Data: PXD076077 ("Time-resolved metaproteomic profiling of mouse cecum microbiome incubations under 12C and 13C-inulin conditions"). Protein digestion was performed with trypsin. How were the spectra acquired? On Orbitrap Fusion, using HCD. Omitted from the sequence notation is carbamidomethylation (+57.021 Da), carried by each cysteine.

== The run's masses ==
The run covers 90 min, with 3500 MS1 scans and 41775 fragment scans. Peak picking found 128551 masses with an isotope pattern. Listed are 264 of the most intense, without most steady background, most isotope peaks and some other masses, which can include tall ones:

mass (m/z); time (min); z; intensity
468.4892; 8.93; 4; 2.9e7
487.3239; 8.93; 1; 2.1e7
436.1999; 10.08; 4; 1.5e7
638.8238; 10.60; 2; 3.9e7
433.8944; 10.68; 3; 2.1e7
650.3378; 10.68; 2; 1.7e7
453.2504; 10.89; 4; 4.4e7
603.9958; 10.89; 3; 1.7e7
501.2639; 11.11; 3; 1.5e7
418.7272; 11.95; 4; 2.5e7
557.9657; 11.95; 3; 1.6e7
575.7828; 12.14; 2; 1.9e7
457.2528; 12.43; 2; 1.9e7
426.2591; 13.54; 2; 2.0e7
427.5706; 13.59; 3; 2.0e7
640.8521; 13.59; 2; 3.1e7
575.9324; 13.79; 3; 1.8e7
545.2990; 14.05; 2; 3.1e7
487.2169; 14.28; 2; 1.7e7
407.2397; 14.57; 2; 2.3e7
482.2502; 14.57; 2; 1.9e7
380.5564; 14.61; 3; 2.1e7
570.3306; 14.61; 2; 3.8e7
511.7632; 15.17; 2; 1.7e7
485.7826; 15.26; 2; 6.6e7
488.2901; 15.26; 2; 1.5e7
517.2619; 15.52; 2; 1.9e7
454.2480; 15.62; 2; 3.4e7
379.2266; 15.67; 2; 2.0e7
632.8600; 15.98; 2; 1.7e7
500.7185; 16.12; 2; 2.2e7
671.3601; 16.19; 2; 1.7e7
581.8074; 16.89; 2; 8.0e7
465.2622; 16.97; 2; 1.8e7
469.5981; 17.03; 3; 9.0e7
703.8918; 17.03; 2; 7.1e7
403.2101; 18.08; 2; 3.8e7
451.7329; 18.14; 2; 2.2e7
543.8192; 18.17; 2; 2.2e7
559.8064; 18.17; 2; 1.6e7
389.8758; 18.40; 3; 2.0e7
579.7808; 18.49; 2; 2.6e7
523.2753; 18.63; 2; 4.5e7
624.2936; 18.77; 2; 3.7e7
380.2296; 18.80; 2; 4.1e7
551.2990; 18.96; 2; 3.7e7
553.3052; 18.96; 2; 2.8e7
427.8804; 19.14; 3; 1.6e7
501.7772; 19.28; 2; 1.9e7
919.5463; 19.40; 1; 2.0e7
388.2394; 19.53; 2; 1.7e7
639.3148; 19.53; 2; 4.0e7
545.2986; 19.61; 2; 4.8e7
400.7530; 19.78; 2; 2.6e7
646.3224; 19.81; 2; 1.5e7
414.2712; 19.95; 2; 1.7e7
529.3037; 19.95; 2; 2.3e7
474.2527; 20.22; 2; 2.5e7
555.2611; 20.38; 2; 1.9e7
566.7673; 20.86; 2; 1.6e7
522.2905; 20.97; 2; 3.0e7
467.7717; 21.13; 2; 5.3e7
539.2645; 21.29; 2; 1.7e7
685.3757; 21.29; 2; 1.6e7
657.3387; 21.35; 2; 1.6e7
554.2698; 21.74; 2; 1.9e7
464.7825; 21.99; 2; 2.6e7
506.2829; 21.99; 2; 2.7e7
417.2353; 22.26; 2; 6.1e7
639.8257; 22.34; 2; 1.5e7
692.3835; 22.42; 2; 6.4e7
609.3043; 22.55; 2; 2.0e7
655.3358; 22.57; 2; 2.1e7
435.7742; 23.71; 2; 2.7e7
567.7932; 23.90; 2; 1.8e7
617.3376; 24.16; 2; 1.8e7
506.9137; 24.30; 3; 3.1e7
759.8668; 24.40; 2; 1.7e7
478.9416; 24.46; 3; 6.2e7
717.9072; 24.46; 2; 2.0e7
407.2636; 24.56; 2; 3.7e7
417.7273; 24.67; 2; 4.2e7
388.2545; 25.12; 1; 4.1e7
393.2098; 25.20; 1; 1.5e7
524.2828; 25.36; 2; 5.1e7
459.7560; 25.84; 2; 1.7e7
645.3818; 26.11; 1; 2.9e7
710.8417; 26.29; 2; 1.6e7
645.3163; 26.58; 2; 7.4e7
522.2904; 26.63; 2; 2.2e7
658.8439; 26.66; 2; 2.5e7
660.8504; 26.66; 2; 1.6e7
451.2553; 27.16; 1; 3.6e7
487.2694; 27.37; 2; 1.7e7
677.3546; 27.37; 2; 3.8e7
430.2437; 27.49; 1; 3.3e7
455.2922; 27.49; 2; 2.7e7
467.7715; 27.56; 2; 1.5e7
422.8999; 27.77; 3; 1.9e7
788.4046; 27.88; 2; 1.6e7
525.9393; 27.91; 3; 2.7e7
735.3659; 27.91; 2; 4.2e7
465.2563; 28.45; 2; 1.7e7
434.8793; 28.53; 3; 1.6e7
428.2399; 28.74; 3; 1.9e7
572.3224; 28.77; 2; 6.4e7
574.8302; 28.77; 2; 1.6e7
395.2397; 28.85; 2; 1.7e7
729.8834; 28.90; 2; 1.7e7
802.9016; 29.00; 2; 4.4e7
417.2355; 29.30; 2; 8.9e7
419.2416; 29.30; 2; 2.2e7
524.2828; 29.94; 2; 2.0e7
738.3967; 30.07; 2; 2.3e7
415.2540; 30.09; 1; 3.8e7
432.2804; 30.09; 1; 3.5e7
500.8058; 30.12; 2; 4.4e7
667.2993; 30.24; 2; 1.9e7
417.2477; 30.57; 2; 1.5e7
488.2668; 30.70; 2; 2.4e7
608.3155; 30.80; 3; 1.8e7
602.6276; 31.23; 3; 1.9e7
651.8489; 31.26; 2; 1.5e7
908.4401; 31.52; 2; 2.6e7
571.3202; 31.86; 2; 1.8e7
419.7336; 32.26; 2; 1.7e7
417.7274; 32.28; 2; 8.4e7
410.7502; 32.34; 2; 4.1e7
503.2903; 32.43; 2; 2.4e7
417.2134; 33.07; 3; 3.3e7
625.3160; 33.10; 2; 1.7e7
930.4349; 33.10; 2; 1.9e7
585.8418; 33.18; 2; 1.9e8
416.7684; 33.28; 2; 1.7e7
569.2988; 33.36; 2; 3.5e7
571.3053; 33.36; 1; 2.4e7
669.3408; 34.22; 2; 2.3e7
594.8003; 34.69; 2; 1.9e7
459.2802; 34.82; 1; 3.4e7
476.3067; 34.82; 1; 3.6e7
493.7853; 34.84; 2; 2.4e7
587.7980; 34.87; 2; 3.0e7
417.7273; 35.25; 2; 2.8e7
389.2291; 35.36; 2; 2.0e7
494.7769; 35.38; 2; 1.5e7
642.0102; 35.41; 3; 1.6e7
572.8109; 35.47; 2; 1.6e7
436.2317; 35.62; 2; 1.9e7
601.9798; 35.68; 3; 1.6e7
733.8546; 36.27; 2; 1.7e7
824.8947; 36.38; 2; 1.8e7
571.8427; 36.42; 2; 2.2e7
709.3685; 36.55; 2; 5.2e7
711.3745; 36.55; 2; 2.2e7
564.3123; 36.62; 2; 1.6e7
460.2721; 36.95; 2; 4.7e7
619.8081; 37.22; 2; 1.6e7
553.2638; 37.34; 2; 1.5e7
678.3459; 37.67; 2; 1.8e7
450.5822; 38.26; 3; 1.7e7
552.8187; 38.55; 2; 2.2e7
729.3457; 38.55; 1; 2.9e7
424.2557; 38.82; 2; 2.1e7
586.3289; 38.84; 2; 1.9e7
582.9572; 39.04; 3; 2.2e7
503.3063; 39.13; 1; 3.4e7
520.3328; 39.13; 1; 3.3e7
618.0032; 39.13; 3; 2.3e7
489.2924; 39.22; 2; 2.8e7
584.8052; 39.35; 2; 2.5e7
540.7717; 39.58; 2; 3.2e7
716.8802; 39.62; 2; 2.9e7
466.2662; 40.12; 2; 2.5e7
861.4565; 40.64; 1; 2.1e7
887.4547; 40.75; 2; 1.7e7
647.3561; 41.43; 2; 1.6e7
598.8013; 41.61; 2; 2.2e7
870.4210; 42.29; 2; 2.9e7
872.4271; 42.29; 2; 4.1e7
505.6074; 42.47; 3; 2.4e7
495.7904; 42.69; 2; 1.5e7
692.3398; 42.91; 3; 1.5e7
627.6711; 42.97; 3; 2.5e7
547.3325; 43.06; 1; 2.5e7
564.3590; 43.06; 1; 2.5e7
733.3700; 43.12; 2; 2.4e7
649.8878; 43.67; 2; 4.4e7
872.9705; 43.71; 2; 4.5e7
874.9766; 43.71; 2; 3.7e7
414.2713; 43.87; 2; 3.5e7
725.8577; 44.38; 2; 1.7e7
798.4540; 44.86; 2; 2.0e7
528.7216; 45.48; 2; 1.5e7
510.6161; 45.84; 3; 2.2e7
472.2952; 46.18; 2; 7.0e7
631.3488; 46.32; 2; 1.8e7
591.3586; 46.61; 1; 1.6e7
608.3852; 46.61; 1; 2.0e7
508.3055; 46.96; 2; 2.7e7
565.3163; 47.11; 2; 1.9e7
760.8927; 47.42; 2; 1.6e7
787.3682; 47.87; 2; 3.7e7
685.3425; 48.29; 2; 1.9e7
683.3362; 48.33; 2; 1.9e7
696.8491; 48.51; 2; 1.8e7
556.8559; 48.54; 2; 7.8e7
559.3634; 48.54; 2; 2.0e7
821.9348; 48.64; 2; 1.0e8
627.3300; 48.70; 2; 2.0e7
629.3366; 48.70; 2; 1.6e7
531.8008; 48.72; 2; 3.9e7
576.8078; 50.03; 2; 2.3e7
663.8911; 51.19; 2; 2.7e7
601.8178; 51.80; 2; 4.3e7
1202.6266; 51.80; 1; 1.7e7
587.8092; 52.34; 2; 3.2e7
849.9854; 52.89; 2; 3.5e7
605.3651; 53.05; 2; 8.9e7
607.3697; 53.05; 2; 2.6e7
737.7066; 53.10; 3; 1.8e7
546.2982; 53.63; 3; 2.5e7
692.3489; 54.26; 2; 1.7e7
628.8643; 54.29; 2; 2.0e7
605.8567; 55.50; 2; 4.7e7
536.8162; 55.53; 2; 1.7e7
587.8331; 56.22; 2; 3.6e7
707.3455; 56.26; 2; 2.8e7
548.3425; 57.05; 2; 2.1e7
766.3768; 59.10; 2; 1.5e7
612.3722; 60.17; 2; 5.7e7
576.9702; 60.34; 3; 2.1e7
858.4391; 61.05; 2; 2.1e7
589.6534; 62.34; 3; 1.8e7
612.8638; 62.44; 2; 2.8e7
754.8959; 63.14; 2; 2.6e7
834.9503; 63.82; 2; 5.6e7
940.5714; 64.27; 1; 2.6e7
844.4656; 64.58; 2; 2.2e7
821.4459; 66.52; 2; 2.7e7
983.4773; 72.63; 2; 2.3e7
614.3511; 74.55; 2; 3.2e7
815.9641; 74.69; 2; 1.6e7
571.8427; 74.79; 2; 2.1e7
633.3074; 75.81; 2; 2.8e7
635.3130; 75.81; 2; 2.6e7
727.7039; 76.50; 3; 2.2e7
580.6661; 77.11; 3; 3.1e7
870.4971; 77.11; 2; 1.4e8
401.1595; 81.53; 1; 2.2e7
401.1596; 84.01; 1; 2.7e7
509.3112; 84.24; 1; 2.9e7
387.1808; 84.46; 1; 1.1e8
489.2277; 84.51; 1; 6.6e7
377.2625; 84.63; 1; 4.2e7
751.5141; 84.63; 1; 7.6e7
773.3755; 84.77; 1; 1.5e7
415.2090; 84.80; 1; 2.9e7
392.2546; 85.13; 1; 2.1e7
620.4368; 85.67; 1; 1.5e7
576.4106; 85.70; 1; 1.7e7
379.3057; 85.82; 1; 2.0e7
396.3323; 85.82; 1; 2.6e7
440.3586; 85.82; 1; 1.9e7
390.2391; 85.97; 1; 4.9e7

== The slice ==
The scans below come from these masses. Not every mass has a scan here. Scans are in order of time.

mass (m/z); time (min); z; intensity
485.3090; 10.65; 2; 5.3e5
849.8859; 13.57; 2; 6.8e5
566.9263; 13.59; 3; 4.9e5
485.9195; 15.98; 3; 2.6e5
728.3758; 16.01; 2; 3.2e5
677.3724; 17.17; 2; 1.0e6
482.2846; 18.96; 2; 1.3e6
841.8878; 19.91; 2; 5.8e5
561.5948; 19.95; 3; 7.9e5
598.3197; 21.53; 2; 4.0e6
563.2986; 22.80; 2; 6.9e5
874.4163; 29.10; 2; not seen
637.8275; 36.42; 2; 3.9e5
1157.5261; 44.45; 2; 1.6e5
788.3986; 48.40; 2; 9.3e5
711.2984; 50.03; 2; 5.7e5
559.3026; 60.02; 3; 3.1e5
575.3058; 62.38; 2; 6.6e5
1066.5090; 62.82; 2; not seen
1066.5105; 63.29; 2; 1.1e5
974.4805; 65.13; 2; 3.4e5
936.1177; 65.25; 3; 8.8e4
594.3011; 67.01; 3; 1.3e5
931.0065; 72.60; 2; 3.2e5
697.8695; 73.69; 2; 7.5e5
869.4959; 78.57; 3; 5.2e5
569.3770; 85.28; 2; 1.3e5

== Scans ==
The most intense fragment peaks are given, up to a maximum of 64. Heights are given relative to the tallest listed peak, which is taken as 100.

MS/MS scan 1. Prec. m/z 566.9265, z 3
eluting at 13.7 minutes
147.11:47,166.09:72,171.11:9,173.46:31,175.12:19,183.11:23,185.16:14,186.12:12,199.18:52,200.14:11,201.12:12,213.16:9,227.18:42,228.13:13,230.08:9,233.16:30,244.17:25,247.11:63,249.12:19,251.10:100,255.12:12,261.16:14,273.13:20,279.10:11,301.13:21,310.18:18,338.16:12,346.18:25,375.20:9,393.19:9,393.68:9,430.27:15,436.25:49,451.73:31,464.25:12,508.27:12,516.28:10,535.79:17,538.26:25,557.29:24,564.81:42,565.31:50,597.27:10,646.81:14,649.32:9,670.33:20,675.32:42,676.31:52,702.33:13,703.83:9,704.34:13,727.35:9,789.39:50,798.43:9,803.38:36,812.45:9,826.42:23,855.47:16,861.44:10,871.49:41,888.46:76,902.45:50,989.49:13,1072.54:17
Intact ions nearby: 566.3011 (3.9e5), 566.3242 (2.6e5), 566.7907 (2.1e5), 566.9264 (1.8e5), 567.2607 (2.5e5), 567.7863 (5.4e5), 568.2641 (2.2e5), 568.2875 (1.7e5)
Peptide: DYQVEDDNKQGM(+15.99)IK
Estimated confidence: 90%
Ions assigned:
| m/z | ion |
|---|---|
| 147.11 | y(1) |
| 251.10 | a(2) |
| 279.10 | b(2) |
| 464.25 | y(4) |
| 597.27 | y(10)^2 |
| 646.81 | y(11)^2 |
| 702.33 | y(12)-NH3^2 |

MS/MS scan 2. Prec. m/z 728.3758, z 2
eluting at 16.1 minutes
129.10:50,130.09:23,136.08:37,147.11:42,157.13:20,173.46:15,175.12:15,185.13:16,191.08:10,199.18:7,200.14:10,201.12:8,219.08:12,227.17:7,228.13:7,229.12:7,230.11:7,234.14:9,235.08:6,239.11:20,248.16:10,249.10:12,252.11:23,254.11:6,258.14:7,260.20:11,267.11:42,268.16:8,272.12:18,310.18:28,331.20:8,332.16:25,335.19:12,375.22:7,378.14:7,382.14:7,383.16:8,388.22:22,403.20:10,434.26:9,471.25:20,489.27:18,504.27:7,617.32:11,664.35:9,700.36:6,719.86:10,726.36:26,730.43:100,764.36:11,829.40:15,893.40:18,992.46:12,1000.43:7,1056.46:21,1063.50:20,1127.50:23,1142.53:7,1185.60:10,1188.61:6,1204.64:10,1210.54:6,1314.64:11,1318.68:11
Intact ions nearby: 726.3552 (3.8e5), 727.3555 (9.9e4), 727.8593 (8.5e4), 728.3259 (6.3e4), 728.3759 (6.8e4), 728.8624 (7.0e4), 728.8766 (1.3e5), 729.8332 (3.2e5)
Peptide: HNGELIQTEVSTK
Estimated confidence: 99%
Ions assigned:
| m/z | ion |
|---|---|
| 129.10 | y(1)-H2O |
| 130.09 | y(1)-NH3 |
| 147.11 | y(1) |
| 235.08 | b(2)-NH3 |
| 248.16 | y(2) |
| 252.11 | b(2) |
| 335.19 | y(3) |
| 434.26 | y(4) |
| 664.35 | b(6) |
| 719.86 | precursor-NH3^2 |
| 1204.64 | y(11) |
| 1318.68 | y(12) |

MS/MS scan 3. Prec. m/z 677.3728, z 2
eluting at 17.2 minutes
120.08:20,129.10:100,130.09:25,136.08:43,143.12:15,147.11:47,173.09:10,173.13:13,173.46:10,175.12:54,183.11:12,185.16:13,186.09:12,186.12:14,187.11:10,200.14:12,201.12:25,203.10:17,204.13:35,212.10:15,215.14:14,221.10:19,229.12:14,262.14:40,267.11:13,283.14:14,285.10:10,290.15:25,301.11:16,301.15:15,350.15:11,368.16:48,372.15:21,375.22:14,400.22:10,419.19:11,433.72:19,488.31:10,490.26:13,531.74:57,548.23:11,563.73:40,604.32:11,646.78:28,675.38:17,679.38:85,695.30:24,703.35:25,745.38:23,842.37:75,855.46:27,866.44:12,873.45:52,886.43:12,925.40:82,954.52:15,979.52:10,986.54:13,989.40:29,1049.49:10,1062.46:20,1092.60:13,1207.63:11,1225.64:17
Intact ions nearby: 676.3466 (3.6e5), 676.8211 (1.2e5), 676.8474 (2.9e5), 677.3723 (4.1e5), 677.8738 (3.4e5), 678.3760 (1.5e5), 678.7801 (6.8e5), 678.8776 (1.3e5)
Peptide: KGDVVTHELLDK
Estimated confidence: 50%
Other possibilities: KGDVVTHEILDK [50%]
Ions assigned (top candidate):
| m/z | ion |
|---|---|
| 129.10 | y(1)-H2O |
| 130.09 | y(1)-NH3 |
| 147.11 | y(1) |
| 186.12 | b(2) |
| 262.14 | y(2) |
| 283.14 | b(3)-H2O |
| 301.15 | b(3) |
| 350.15 | internal-THE-H2O |
| 368.16 | internal-THE |
| 375.22 | y(3) |
| 400.22 | b(4) |
| 433.72 | b(8)^2 |
| 488.31 | y(4) |
| 490.26 | b(9)^2 |
| 604.32 | b(11)^2 |
| 855.46 | y(7) |
| 866.44 | b(8) |
| 954.52 | y(8) |
| 979.52 | b(9) |
| 1092.60 | b(10) |
| 1207.63 | b(11) |
| 1225.64 | y(11) |

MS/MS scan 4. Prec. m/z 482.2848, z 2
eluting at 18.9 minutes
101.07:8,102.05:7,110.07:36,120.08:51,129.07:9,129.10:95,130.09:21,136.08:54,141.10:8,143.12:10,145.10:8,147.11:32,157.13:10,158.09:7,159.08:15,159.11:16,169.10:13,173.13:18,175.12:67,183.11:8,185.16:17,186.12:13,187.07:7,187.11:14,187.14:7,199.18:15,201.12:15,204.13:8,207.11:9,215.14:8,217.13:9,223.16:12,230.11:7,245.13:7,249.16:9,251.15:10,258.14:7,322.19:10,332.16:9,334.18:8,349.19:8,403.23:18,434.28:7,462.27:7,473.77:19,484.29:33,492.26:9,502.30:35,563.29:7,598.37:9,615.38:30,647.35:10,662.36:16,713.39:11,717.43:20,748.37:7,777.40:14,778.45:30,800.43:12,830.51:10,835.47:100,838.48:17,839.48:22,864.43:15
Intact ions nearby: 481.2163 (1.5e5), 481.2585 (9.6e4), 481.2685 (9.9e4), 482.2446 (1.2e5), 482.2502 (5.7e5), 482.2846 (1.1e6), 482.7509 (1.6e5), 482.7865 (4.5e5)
Peptide: KGYLVIDR
Estimated confidence: 50%
Other possibilities: KGYIVIDR [50%]
Ions assigned (top candidate):
| m/z | ion |
|---|---|
| 136.08 | Imm-Y |
| 158.09 | y(1)-NH3 |
| 169.10 | b(2)-NH3 |
| 175.12 | y(1) |
| 186.12 | b(2) |
| 332.16 | b(3)-NH3 |
| 334.18 | internal-GYL |
| 349.19 | b(3) |
| 403.23 | y(3) |
| 434.28 | a(4) |
| 462.27 | b(4) |
| 473.77 | precursor-NH3^2 |
| 484.29 | y(4)-H2O |
| 502.30 | y(4) |
| 615.38 | y(5) |
| 778.45 | y(6) |
| 835.47 | y(7) |

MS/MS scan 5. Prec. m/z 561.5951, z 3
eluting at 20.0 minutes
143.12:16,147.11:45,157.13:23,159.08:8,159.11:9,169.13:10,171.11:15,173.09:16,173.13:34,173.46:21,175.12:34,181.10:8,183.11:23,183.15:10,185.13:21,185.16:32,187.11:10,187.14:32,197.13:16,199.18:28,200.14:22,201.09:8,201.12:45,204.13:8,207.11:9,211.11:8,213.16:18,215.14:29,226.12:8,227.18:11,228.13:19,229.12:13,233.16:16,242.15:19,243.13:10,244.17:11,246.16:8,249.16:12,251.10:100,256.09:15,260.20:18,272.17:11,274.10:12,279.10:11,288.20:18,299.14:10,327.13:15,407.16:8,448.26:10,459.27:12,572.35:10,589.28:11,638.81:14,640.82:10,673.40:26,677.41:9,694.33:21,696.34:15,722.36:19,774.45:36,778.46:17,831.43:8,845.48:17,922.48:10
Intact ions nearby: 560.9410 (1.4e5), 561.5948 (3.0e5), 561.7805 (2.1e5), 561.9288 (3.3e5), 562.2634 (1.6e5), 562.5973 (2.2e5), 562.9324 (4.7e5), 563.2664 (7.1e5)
Compared with scan 1, the neutral mass is about 15.99 Da lighter. Shared peaks include scan 1's b(2) and y(1). Shifted by that mass, divided by the ion's charge: scan 1's y(4) to 448.26, y(10)^2 to 589.28, y(11)^2 to 638.81.
Peptide: DYQVEDDNKQGMIK
Estimated confidence: 90%
Ions assigned:
| m/z | ion |
|---|---|
| 147.11 | y(1) |
| 251.10 | a(2) |
| 260.20 | y(2) |
| 279.10 | b(2) |
| 407.16 | b(3) |
| 448.26 | y(4) |
| 589.28 | y(10)^2 |
| 638.81 | y(11)^2 |
| 694.33 | y(12)-NH3^2 |

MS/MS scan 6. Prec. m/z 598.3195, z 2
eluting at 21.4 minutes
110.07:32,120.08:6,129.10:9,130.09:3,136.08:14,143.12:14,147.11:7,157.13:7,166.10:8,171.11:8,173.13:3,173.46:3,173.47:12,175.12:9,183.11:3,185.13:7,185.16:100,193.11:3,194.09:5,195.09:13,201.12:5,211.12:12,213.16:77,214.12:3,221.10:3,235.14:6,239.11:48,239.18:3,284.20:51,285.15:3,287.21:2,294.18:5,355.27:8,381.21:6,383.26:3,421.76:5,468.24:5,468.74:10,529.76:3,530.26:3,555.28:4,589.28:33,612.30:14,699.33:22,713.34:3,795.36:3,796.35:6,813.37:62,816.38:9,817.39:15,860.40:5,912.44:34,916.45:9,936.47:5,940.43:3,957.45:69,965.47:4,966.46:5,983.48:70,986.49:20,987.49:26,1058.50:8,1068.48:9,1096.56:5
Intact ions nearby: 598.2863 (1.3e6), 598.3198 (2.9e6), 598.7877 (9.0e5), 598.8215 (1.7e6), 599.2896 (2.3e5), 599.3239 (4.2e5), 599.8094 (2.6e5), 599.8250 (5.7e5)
Peptide: VLAVNSGSSSFK
Estimated confidence: 99%
Ions assigned:
| m/z | ion |
|---|---|
| 120.08 | Imm-F |
| 129.10 | y(1)-H2O |
| 130.09 | y(1)-NH3 |
| 143.12 | internal-AV-CO |
| 147.11 | y(1) |
| 157.13 | internal-LA-CO |
| 171.11 | internal-AV |
| 185.13 | internal-LA |
| 185.16 | a(2) |
| 213.16 | b(2) |
| 214.12 | internal-VN |
| 284.20 | b(3) |
| 285.15 | internal-AVN |
| 294.18 | y(2) |
| 355.27 | a(4) |
| 381.21 | y(3) |
| 383.26 | b(4) |
| 468.24 | y(4) |
| 555.28 | y(5) |
| 612.30 | y(6) |
| 699.33 | y(7) |
| 795.36 | y(8)-H2O |
| 796.35 | y(8)-NH3 |
| 813.37 | y(8) |
| 912.44 | y(9) |
| 965.47 | y(10)-H2O |
| 966.46 | y(10)-NH3 |
| 983.48 | y(10) |
| 1096.56 | y(11) |

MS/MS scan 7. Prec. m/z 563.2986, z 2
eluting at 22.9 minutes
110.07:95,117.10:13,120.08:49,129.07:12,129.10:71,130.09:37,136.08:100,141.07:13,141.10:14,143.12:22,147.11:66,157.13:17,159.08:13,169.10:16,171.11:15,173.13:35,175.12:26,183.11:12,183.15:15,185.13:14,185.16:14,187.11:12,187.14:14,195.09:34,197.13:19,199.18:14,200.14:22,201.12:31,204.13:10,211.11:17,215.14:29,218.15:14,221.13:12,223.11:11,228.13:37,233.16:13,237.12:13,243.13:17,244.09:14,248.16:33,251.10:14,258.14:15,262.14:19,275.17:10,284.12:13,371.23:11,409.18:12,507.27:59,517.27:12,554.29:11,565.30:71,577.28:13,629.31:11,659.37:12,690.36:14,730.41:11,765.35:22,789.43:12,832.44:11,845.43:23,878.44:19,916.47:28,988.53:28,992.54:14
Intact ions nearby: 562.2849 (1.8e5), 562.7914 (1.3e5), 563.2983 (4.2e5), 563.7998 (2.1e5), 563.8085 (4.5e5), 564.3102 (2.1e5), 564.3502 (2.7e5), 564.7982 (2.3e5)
Peptide: HGVDLNELTK
Estimated confidence: 99%
Ions assigned:
| m/z | ion |
|---|---|
| 110.07 | Imm-H |
| 129.10 | y(1)-H2O |
| 130.09 | y(1)-NH3 |
| 147.11 | y(1) |
| 195.09 | b(2) |
| 248.16 | y(2) |
| 409.18 | b(4) |
| 554.29 | precursor-H2O^2 |
| 765.35 | b(7) |
| 832.44 | y(7) |
| 878.44 | b(8) |
| 988.53 | y(9) |
Probably co-isolated: LPADAAEAIQK/2 at m/z 563.81, with y(2) 275.17, y(6) 659.37, y(7) 730.41, y(8) 845.43, y(9) 916.47

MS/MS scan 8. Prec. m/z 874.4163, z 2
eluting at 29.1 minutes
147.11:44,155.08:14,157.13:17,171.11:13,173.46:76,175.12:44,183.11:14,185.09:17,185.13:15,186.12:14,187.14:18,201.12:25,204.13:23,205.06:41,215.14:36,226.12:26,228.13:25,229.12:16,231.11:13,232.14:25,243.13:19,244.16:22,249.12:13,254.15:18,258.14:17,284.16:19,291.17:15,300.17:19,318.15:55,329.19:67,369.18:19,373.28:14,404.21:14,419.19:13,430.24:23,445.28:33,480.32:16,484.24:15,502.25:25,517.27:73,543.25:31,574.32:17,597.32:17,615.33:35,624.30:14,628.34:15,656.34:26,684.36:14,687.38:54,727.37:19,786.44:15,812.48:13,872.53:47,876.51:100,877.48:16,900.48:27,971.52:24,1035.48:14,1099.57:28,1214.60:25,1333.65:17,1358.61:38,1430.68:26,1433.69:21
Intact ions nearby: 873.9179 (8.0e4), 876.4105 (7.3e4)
Peptide: M(+15.99)GLTDDQANVAVSTPGR
Estimated confidence: 99%
Ions assigned:
| m/z | ion |
|---|---|
| 175.12 | y(1) |
| 205.06 | b(2) |
| 232.14 | y(2) |
| 254.15 | b(3)-CH4SO |
| 258.14 | internal-AVS |
| 318.15 | b(3) |
| 329.19 | y(3) |
| 419.19 | b(4) |
| 430.24 | y(4) |
| 517.27 | y(5) |
| 687.38 | y(7) |
| 786.44 | y(8) |
| 900.48 | y(9) |
| 971.52 | y(10) |
| 1099.57 | y(11) |
| 1214.60 | y(12) |
| 1430.68 | y(14) |

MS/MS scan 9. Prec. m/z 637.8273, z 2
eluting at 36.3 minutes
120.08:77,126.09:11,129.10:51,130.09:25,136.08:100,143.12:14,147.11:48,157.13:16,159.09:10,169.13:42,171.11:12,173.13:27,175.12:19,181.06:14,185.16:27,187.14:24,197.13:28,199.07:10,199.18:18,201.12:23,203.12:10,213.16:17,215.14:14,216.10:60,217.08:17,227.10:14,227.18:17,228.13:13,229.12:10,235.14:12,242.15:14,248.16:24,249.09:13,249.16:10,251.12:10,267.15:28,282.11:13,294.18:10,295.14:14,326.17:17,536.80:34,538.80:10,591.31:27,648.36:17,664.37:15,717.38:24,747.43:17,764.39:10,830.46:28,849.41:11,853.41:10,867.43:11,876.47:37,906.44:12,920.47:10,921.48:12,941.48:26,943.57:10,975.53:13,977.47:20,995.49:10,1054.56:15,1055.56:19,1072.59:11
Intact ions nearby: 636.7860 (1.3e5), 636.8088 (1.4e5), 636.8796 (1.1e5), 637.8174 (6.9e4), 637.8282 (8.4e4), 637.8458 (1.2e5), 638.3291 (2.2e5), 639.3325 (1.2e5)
Peptide: DSPVEVTLADTK
Estimated confidence: 99%
Ions assigned:
| m/z | ion |
|---|---|
| 129.10 | y(1)-H2O |
| 130.09 | y(1)-NH3 |
| 147.11 | y(1) |
| 248.16 | y(2) |
| 282.11 | b(3)-H2O |
| 326.17 | internal-PVE |
| 536.80 | y(10)^2 |
| 648.36 | y(6) |
| 747.43 | y(7) |
| 876.47 | y(8) |
| 975.53 | y(9) |
| 1055.56 | y(10)-NH3 |
| 1072.59 | y(10) |

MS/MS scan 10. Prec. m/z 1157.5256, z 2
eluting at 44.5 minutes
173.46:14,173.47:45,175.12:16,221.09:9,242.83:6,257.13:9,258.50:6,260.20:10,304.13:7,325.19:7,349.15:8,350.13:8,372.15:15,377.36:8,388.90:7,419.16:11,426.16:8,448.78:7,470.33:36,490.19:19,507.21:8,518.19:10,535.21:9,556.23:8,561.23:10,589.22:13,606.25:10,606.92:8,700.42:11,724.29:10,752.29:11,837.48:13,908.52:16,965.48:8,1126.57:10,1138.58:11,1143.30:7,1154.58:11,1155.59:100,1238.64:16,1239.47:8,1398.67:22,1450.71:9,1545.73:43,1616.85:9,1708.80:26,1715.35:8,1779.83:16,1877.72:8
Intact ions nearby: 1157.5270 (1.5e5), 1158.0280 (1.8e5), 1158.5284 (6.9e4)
Peptide: YGENAAYFCTNDAHTEPLLK
Estimated confidence: 99%
Ions assigned:
| m/z | ion |
|---|---|
| 221.09 | b(2) |
| 257.13 | internal-NAA |
| 260.20 | y(2) |
| 350.13 | b(3) |
| 372.15 | internal-GENA |
| 470.33 | y(4) |
| 518.19 | b(5)-NH3 |
| 535.21 | b(5) |
| 589.22 | b(6)-NH3 |
| 606.25 | b(6) |
| 700.42 | y(6) |
| 752.29 | b(7)-NH3 |
| 837.48 | y(7) |
| 908.52 | y(8) |
| 1238.64 | y(11) |
| 1398.67 | y(12) |
| 1545.73 | y(13) |
| 1708.80 | y(14) |
| 1779.83 | y(15) |

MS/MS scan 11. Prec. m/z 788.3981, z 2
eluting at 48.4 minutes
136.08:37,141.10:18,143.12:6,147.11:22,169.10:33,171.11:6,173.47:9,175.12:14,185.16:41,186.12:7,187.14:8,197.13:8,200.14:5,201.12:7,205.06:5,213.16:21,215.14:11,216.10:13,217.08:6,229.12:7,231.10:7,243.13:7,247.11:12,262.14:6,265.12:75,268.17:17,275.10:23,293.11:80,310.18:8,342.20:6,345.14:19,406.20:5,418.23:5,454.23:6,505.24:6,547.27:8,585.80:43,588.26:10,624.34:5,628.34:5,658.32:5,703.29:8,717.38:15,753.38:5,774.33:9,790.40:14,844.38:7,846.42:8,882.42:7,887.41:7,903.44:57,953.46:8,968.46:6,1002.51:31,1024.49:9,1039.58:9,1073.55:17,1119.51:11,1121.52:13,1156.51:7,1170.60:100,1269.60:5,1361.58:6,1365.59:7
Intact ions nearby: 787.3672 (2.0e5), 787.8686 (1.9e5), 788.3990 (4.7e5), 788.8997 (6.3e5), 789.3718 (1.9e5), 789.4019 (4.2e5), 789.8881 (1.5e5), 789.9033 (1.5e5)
Peptide: EYIPAVGEGIEEAAK
Estimated confidence: 99%
Ions assigned:
| m/z | ion |
|---|---|
| 136.08 | Imm-Y |
| 141.10 | internal-PA-CO |
| 143.12 | internal-AV-CO |
| 147.11 | y(1) |
| 169.10 | internal-PA |
| 171.11 | internal-AV |
| 200.14 | y(2)-H2O |
| 201.12 | y(2)-NH3 |
| 215.14 | internal-IE-CO |
| 243.13 | internal-IE |
| 265.12 | a(2) |
| 268.17 | internal-PAV |
| 275.10 | b(2)-H2O |
| 293.11 | b(2) |
| 406.20 | b(3) |
| 418.23 | y(4) |
| 454.23 | internal-PAVGE |
| 547.27 | y(5) |
| 585.80 | y(12)^2 |
| 717.38 | y(7) |
| 846.42 | y(8) |
| 903.44 | y(9) |
| 1002.51 | y(10) |
| 1073.55 | y(11) |
| 1170.60 | y(12) |
| 1269.60 | b(12)-H2O |
Probably co-isolated: VLTDEELADYYDK/2 at m/z 787.37, with b(2) 213.16, y(2) 262.14, y(4) 588.26, y(5) 703.29, y(6) 774.33, y(7) 887.41, y(11) 1361.58

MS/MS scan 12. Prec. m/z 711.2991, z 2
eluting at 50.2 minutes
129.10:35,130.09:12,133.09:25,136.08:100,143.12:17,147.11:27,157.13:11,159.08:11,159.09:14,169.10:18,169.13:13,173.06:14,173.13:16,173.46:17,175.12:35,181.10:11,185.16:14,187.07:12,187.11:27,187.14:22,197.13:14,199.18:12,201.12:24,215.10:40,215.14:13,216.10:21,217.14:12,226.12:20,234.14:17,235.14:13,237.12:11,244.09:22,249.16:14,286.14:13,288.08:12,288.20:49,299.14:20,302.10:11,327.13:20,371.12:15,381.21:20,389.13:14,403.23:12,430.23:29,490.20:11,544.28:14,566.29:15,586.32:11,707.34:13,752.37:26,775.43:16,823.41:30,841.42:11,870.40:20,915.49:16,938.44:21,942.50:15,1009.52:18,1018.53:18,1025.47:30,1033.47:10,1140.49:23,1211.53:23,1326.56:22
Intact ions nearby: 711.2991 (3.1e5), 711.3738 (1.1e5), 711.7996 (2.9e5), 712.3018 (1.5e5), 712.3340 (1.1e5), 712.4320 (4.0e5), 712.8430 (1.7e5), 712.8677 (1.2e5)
Peptide: unassigned

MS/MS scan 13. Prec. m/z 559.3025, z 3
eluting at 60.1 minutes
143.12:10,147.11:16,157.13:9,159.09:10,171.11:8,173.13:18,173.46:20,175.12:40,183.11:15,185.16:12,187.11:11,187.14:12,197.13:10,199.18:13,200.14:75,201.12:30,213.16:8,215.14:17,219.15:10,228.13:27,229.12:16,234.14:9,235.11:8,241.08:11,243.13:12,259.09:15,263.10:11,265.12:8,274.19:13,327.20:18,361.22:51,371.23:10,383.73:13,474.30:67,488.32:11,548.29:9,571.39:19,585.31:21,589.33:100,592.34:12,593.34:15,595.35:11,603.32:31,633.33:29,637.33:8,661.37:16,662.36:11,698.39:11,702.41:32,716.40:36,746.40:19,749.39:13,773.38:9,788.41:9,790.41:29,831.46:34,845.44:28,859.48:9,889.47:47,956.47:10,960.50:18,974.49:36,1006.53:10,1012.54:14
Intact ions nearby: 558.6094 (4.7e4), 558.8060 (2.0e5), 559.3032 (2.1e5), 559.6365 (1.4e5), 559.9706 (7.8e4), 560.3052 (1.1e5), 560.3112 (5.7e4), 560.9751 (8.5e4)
Peptide: KLEMTIEELDLSVR
Estimated confidence: 99%
Ions assigned:
| m/z | ion |
|---|---|
| 173.13 | internal-LS-CO |
| 175.12 | y(1) |
| 183.11 | internal-LS-H2O |
| 187.11 | internal-SV |
| 187.14 | internal-TI-CO |
| 197.13 | internal-TI-H2O |
| 201.12 | internal-LS |
| 215.14 | internal-TI |
| 229.12 | internal-LD |
| 241.08 | internal-EE-H2O |
| 243.13 | internal-LE |
| 259.09 | internal-EE |
| 274.19 | y(2) |
| 361.22 | y(3) |
| 371.23 | b(3) |
| 474.30 | y(4) |
| 585.31 | b(5)-H2O |
| 589.33 | y(5) |
| 603.32 | b(5) |
| 698.39 | b(6)-H2O |
| 702.41 | y(6) |
| 716.40 | b(6) |
| 831.46 | y(7) |
| 845.44 | b(7) |
| 956.47 | b(8)-H2O |
| 960.50 | y(8) |
| 974.49 | b(8) |

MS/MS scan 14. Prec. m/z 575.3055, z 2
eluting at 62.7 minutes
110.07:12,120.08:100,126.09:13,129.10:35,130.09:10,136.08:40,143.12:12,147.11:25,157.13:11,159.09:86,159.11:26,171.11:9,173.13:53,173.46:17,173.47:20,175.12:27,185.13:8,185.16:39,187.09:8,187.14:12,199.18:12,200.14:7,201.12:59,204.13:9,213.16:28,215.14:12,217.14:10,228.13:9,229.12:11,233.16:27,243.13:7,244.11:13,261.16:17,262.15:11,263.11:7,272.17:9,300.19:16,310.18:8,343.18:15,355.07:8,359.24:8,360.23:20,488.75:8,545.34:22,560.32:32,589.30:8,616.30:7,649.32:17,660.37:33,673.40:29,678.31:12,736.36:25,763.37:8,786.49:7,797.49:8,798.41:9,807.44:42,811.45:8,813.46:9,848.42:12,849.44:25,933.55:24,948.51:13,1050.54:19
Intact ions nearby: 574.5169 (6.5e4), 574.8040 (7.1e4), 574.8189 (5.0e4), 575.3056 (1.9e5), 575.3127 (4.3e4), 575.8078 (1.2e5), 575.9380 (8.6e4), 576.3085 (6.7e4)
Peptide: VGWFDSVALR
Estimated confidence: 99%
Ions assigned:
| m/z | ion |
|---|---|
| 120.08 | Imm-F |
| 129.10 | a(2) |
| 159.09 | Imm-W |
| 175.12 | y(1) |
| 343.18 | b(3) |
| 359.24 | y(3) |
| 488.75 | y(8)-NH3^2 |
| 545.34 | y(5) |
| 660.37 | y(6) |
| 807.44 | y(7) |
| 1050.54 | y(9) |

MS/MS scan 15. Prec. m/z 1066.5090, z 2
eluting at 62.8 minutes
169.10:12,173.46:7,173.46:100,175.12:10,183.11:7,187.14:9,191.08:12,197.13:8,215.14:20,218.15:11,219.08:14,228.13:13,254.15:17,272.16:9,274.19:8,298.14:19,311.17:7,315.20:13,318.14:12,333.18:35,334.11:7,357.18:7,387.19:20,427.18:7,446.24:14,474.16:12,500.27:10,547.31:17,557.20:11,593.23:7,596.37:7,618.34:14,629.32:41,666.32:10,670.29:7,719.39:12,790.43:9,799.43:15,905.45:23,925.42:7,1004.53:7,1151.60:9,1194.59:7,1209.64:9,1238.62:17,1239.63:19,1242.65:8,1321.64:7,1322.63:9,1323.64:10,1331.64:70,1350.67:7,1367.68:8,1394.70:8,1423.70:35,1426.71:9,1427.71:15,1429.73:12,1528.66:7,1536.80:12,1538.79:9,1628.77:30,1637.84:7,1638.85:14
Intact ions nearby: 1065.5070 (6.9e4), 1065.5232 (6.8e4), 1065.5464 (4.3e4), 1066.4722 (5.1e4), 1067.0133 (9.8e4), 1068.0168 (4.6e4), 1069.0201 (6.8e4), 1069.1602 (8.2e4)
Peptide: M(+15.99)ADGTTLGQSFVDATATIGEK at M+3
Estimated confidence: 99%
Ions assigned:
| m/z | ion |
|---|---|
| 191.08 | a(2) |
| 219.08 | b(2) |
| 254.15 | internal-TLG-H2O |
| 272.16 | internal-TLG |
| 333.18 | y(3) |
| 334.11 | b(3) |
| 387.19 | internal-VDAT |
| 474.16 | b(5)-H2O |
| 547.31 | y(5) |
| 593.23 | b(6) |
| 618.34 | y(6) |
| 719.39 | y(7) |
| 790.43 | y(8) |
| 905.45 | y(9) |
| 1004.53 | y(10) |
| 1151.60 | y(11) |
| 1238.62 | y(12) |
| 1239.63 | y(12) M+1 |
| 1423.70 | y(14) |
| 1536.80 | y(15) |
| 1637.84 | y(16) |
| 1638.85 | y(16) M+1 |

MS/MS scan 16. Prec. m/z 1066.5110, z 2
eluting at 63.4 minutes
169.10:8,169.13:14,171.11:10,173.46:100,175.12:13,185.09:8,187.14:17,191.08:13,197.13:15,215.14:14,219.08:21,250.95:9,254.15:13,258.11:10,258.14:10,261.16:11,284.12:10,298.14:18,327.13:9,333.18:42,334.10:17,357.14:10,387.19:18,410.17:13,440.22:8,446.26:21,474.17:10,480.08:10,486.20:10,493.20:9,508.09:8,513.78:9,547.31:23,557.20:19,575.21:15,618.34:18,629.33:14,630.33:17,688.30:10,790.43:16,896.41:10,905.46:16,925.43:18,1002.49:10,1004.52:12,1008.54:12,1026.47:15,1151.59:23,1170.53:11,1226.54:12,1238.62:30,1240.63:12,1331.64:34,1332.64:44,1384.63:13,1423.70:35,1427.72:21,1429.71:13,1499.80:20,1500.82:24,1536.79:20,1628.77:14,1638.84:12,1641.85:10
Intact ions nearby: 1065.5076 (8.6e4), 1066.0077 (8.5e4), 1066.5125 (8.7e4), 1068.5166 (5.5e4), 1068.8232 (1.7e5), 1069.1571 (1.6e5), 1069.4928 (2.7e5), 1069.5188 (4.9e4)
Peptide: M(+15.99)ADGTTLGQSFVDATATIGEK at M+3
Estimated confidence: 99%
Ions assigned:
| m/z | ion |
|---|---|
| 191.08 | a(2) |
| 219.08 | b(2) |
| 258.14 | y(2)-H2O |
| 327.13 | b(4)-CH4SO |
| 333.18 | y(3) |
| 334.10 | b(3) |
| 387.19 | internal-VDAT |
| 446.26 | y(4) |
| 474.17 | b(5)-H2O |
| 547.31 | y(5) |
| 575.21 | b(6)-H2O |
| 618.34 | y(6) |
| 688.30 | b(7)-H2O |
| 790.43 | y(8) |
| 905.46 | y(9) |
| 1004.52 | y(10) |
| 1151.59 | y(11) |
| 1238.62 | y(12) |
| 1423.70 | y(14) |
| 1536.79 | y(15) |

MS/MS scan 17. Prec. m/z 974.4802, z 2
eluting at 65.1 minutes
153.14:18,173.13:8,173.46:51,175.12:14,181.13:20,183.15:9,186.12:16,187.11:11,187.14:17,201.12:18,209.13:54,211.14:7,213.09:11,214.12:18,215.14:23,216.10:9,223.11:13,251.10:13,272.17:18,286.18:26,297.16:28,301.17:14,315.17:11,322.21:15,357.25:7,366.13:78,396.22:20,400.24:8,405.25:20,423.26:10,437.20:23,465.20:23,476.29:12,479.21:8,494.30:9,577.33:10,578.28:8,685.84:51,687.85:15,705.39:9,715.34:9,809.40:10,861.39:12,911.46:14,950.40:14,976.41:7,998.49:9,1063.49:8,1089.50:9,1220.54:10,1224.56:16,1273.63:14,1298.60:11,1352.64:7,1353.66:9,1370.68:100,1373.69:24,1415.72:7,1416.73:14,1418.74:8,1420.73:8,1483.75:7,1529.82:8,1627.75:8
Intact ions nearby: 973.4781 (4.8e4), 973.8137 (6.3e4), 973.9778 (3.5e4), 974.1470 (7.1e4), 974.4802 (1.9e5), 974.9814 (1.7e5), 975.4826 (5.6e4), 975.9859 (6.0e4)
Peptide: SYDVLPPLLSADDEGSAAK
Estimated confidence: 90%
Ions assigned:
| m/z | ion |
|---|---|
| 201.12 | y(2)-NH3 |
| 216.10 | internal-GSA |
| 223.11 | a(2) |
| 251.10 | b(2) |
| 366.13 | b(3) |
| 437.20 | a(4) |
| 465.20 | b(4) |
| 578.28 | b(5) |
| 685.84 | y(14)^2 |
| 950.40 | y(10) |
| 1063.49 | y(11) |
| 1273.63 | y(13) |
| 1353.66 | y(14)-NH3 |
| 1370.68 | y(14) |

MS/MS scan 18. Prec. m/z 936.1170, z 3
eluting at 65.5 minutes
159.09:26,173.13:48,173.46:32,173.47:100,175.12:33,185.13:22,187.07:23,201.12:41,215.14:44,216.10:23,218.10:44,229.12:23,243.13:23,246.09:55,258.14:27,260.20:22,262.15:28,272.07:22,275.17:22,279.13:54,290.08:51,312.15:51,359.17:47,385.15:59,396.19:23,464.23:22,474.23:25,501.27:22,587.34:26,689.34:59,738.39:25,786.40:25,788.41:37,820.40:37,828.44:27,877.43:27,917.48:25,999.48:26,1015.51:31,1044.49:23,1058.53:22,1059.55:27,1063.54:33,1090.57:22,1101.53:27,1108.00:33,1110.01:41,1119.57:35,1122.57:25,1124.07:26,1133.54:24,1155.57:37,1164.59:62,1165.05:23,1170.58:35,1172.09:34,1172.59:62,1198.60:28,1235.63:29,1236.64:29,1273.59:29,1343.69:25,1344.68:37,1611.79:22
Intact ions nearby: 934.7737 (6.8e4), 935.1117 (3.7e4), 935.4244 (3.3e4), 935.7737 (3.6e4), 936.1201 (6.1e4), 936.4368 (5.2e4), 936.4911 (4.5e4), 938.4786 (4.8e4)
Peptide: TVTDGEAAGIVNGNWM(+15.99)NGTLVGIEDQK at M+1
Estimated confidence: 55%
Ions assigned:
| m/z | ion |
|---|---|
| 159.09 | Imm-W |
| 173.13 | a(2) |
| 201.12 | b(2) |
| 258.14 | y(2)-NH3 |
| 275.17 | y(2) |
| 689.34 | y(6) |
| 788.41 | y(7) |

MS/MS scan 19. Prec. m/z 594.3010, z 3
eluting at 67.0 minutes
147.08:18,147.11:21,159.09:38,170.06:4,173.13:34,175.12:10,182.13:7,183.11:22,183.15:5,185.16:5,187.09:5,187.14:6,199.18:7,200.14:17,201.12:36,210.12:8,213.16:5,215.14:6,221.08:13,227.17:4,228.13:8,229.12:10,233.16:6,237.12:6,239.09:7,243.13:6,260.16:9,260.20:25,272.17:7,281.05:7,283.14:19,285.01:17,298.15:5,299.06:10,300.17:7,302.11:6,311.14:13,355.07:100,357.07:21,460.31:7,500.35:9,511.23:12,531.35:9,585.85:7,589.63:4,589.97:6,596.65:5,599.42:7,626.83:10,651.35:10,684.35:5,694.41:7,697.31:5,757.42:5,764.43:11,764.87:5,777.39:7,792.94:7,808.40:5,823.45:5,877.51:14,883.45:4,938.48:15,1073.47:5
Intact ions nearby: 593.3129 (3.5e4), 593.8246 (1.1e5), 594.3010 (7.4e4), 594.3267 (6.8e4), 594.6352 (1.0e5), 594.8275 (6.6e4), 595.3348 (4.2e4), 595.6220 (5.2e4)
Peptide: QVWDWKDEYASIIK
Estimated confidence: 99%
Ions assigned:
| m/z | ion |
|---|---|
| 147.11 | y(1) |
| 159.09 | Imm-W |
| 187.14 | y(3)^2 |
| 200.14 | a(2) |
| 210.12 | b(2)-H2O |
| 228.13 | b(2) |
| 260.20 | y(2) |
| 460.31 | y(4) |
| 511.23 | b(4)-H2O |
| 531.35 | y(5) |
| 626.83 | y(10)^2 |
| 684.35 | y(11)^2 |
| 694.41 | y(6) |
| 697.31 | b(5)-H2O |
| 777.39 | y(12)^2 |
| 823.45 | y(7) |
| 938.48 | y(8) |

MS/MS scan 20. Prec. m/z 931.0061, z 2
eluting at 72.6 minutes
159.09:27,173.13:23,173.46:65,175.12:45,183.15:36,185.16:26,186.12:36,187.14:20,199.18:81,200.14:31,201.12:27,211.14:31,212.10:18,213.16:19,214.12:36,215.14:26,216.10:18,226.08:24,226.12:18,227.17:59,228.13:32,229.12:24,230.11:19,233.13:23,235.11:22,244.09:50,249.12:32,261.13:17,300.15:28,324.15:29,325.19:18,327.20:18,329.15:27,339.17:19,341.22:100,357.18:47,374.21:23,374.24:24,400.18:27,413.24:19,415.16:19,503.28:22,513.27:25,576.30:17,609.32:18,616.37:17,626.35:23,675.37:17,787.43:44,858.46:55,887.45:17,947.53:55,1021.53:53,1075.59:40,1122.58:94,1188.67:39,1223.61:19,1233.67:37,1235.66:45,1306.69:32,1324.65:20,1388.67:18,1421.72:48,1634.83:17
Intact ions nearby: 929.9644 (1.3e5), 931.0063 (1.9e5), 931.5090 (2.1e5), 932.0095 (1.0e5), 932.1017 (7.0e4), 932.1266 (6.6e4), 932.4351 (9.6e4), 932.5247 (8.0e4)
Peptide: IINVDALTYAGNLENLK
Estimated confidence: 99%
Ions assigned:
| m/z | ion |
|---|---|
| 199.18 | a(2) |
| 227.17 | b(2) |
| 300.15 | internal-DAL |
| 327.20 | internal-INV |
| 329.15 | internal-NVD |
| 339.17 | internal-NLE-H2O |
| 341.22 | b(3) |
| 357.18 | internal-NLE |
| 374.24 | y(3) |
| 400.18 | internal-NVDA |
| 503.28 | y(4) |
| 609.32 | b(6)-NH3 |
| 616.37 | y(5) |
| 626.35 | b(6) |
| 787.43 | y(7) |
| 858.46 | y(8) |
| 1021.53 | y(9) |
| 1122.58 | y(10) |
| 1235.66 | y(11) |
| 1306.69 | y(12) |
| 1421.72 | y(13) |
| 1634.83 | y(15) |

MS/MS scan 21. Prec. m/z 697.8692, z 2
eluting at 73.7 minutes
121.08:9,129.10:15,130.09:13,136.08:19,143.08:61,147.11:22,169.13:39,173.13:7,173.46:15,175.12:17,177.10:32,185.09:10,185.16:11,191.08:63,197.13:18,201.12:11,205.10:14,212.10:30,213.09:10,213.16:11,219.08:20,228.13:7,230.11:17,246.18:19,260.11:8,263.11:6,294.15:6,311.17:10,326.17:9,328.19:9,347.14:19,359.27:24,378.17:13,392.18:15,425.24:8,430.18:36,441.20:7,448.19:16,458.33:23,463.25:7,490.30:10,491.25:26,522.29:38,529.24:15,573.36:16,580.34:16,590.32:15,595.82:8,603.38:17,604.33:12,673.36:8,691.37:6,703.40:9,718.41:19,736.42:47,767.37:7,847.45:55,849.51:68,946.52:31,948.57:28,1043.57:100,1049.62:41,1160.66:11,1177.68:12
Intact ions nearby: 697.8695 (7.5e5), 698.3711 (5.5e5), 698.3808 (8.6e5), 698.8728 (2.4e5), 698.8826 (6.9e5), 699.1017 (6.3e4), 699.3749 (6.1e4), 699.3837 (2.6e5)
Peptide: GFFPVEDLTTLR
Estimated confidence: 99%
Ions assigned:
| m/z | ion |
|---|---|
| 175.12 | y(1) |
| 177.10 | a(2) |
| 205.10 | b(2) |
| 326.17 | internal-PVE |
| 441.20 | internal-PVED |
| 490.30 | y(4) |
| 522.29 | y(9)^2 |
| 595.82 | y(10)^2 |
| 603.38 | y(5) |
| 718.41 | y(6) |
| 847.45 | y(7) |
| 946.52 | y(8) |
| 1043.57 | y(9) |
Probably co-isolated: SMQTVIYDVLVK/2 at m/z 698.38, with y(1) 147.11, b(2) 219.08, y(2) 246.18, b(3) 347.14, y(3) 359.27, b(4) 448.19, y(4) 458.33, y(5) 573.36, y(6) 736.42, y(7) 849.51, y(8) 948.57, y(9) 1049.62, y(10) 1177.68

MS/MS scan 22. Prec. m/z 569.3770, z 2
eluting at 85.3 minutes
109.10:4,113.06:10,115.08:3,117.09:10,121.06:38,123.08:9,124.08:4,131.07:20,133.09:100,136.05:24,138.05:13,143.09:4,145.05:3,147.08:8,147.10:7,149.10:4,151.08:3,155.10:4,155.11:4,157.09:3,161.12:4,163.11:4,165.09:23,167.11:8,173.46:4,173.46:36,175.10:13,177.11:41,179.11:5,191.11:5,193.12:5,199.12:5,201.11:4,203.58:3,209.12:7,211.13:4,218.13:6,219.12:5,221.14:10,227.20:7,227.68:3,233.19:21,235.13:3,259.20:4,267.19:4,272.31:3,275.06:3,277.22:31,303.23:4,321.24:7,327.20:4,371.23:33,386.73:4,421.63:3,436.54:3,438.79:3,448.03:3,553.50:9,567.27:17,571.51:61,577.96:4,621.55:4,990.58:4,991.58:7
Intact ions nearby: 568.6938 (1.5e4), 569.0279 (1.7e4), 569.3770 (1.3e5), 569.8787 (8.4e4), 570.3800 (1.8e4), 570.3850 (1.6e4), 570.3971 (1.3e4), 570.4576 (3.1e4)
Peptide: not identified

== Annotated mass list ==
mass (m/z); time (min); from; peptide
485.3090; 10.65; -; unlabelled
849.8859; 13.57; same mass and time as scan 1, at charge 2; DYQVEDDNKQGM(+15.99)IK
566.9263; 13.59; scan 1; DYQVEDDNKQGM(+15.99)IK
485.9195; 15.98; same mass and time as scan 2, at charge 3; HNGELIQTEVSTK
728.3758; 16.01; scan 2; HNGELIQTEVSTK
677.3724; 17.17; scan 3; KGDVVTHELLDK (I or L uncertain)
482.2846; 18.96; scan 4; KGYLVIDR (I or L uncertain)
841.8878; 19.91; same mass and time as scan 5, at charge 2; DYQVEDDNKQGMIK
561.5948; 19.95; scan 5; DYQVEDDNKQGMIK
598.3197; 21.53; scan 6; VLAVNSGSSSFK
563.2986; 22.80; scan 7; HGVDLNELTK
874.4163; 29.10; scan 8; M(+15.99)GLTDDQANVAVSTPGR
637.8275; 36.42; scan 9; DSPVEVTLADTK
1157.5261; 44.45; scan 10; YGENAAYFCTNDAHTEPLLK
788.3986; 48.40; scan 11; EYIPAVGEGIEEAAK
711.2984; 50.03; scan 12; unlabelled
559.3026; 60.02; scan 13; KLEMTIEELDLSVR
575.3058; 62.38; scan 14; VGWFDSVALR
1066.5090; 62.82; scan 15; M(+15.99)ADGTTLGQSFVDATATIGEK at M+3
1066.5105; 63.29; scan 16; M(+15.99)ADGTTLGQSFVDATATIGEK at M+3
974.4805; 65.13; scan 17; SYDVLPPLLSADDEGSAAK
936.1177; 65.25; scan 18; TVTDGEAAGIVNGNWM(+15.99)NGTLVGIEDQK at M+1 (uncertain)
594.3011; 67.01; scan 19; QVWDWKDEYASIIK
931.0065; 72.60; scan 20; IINVDALTYAGNLENLK
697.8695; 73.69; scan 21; GFFPVEDLTTLR
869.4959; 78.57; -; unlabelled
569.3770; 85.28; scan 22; unlabelled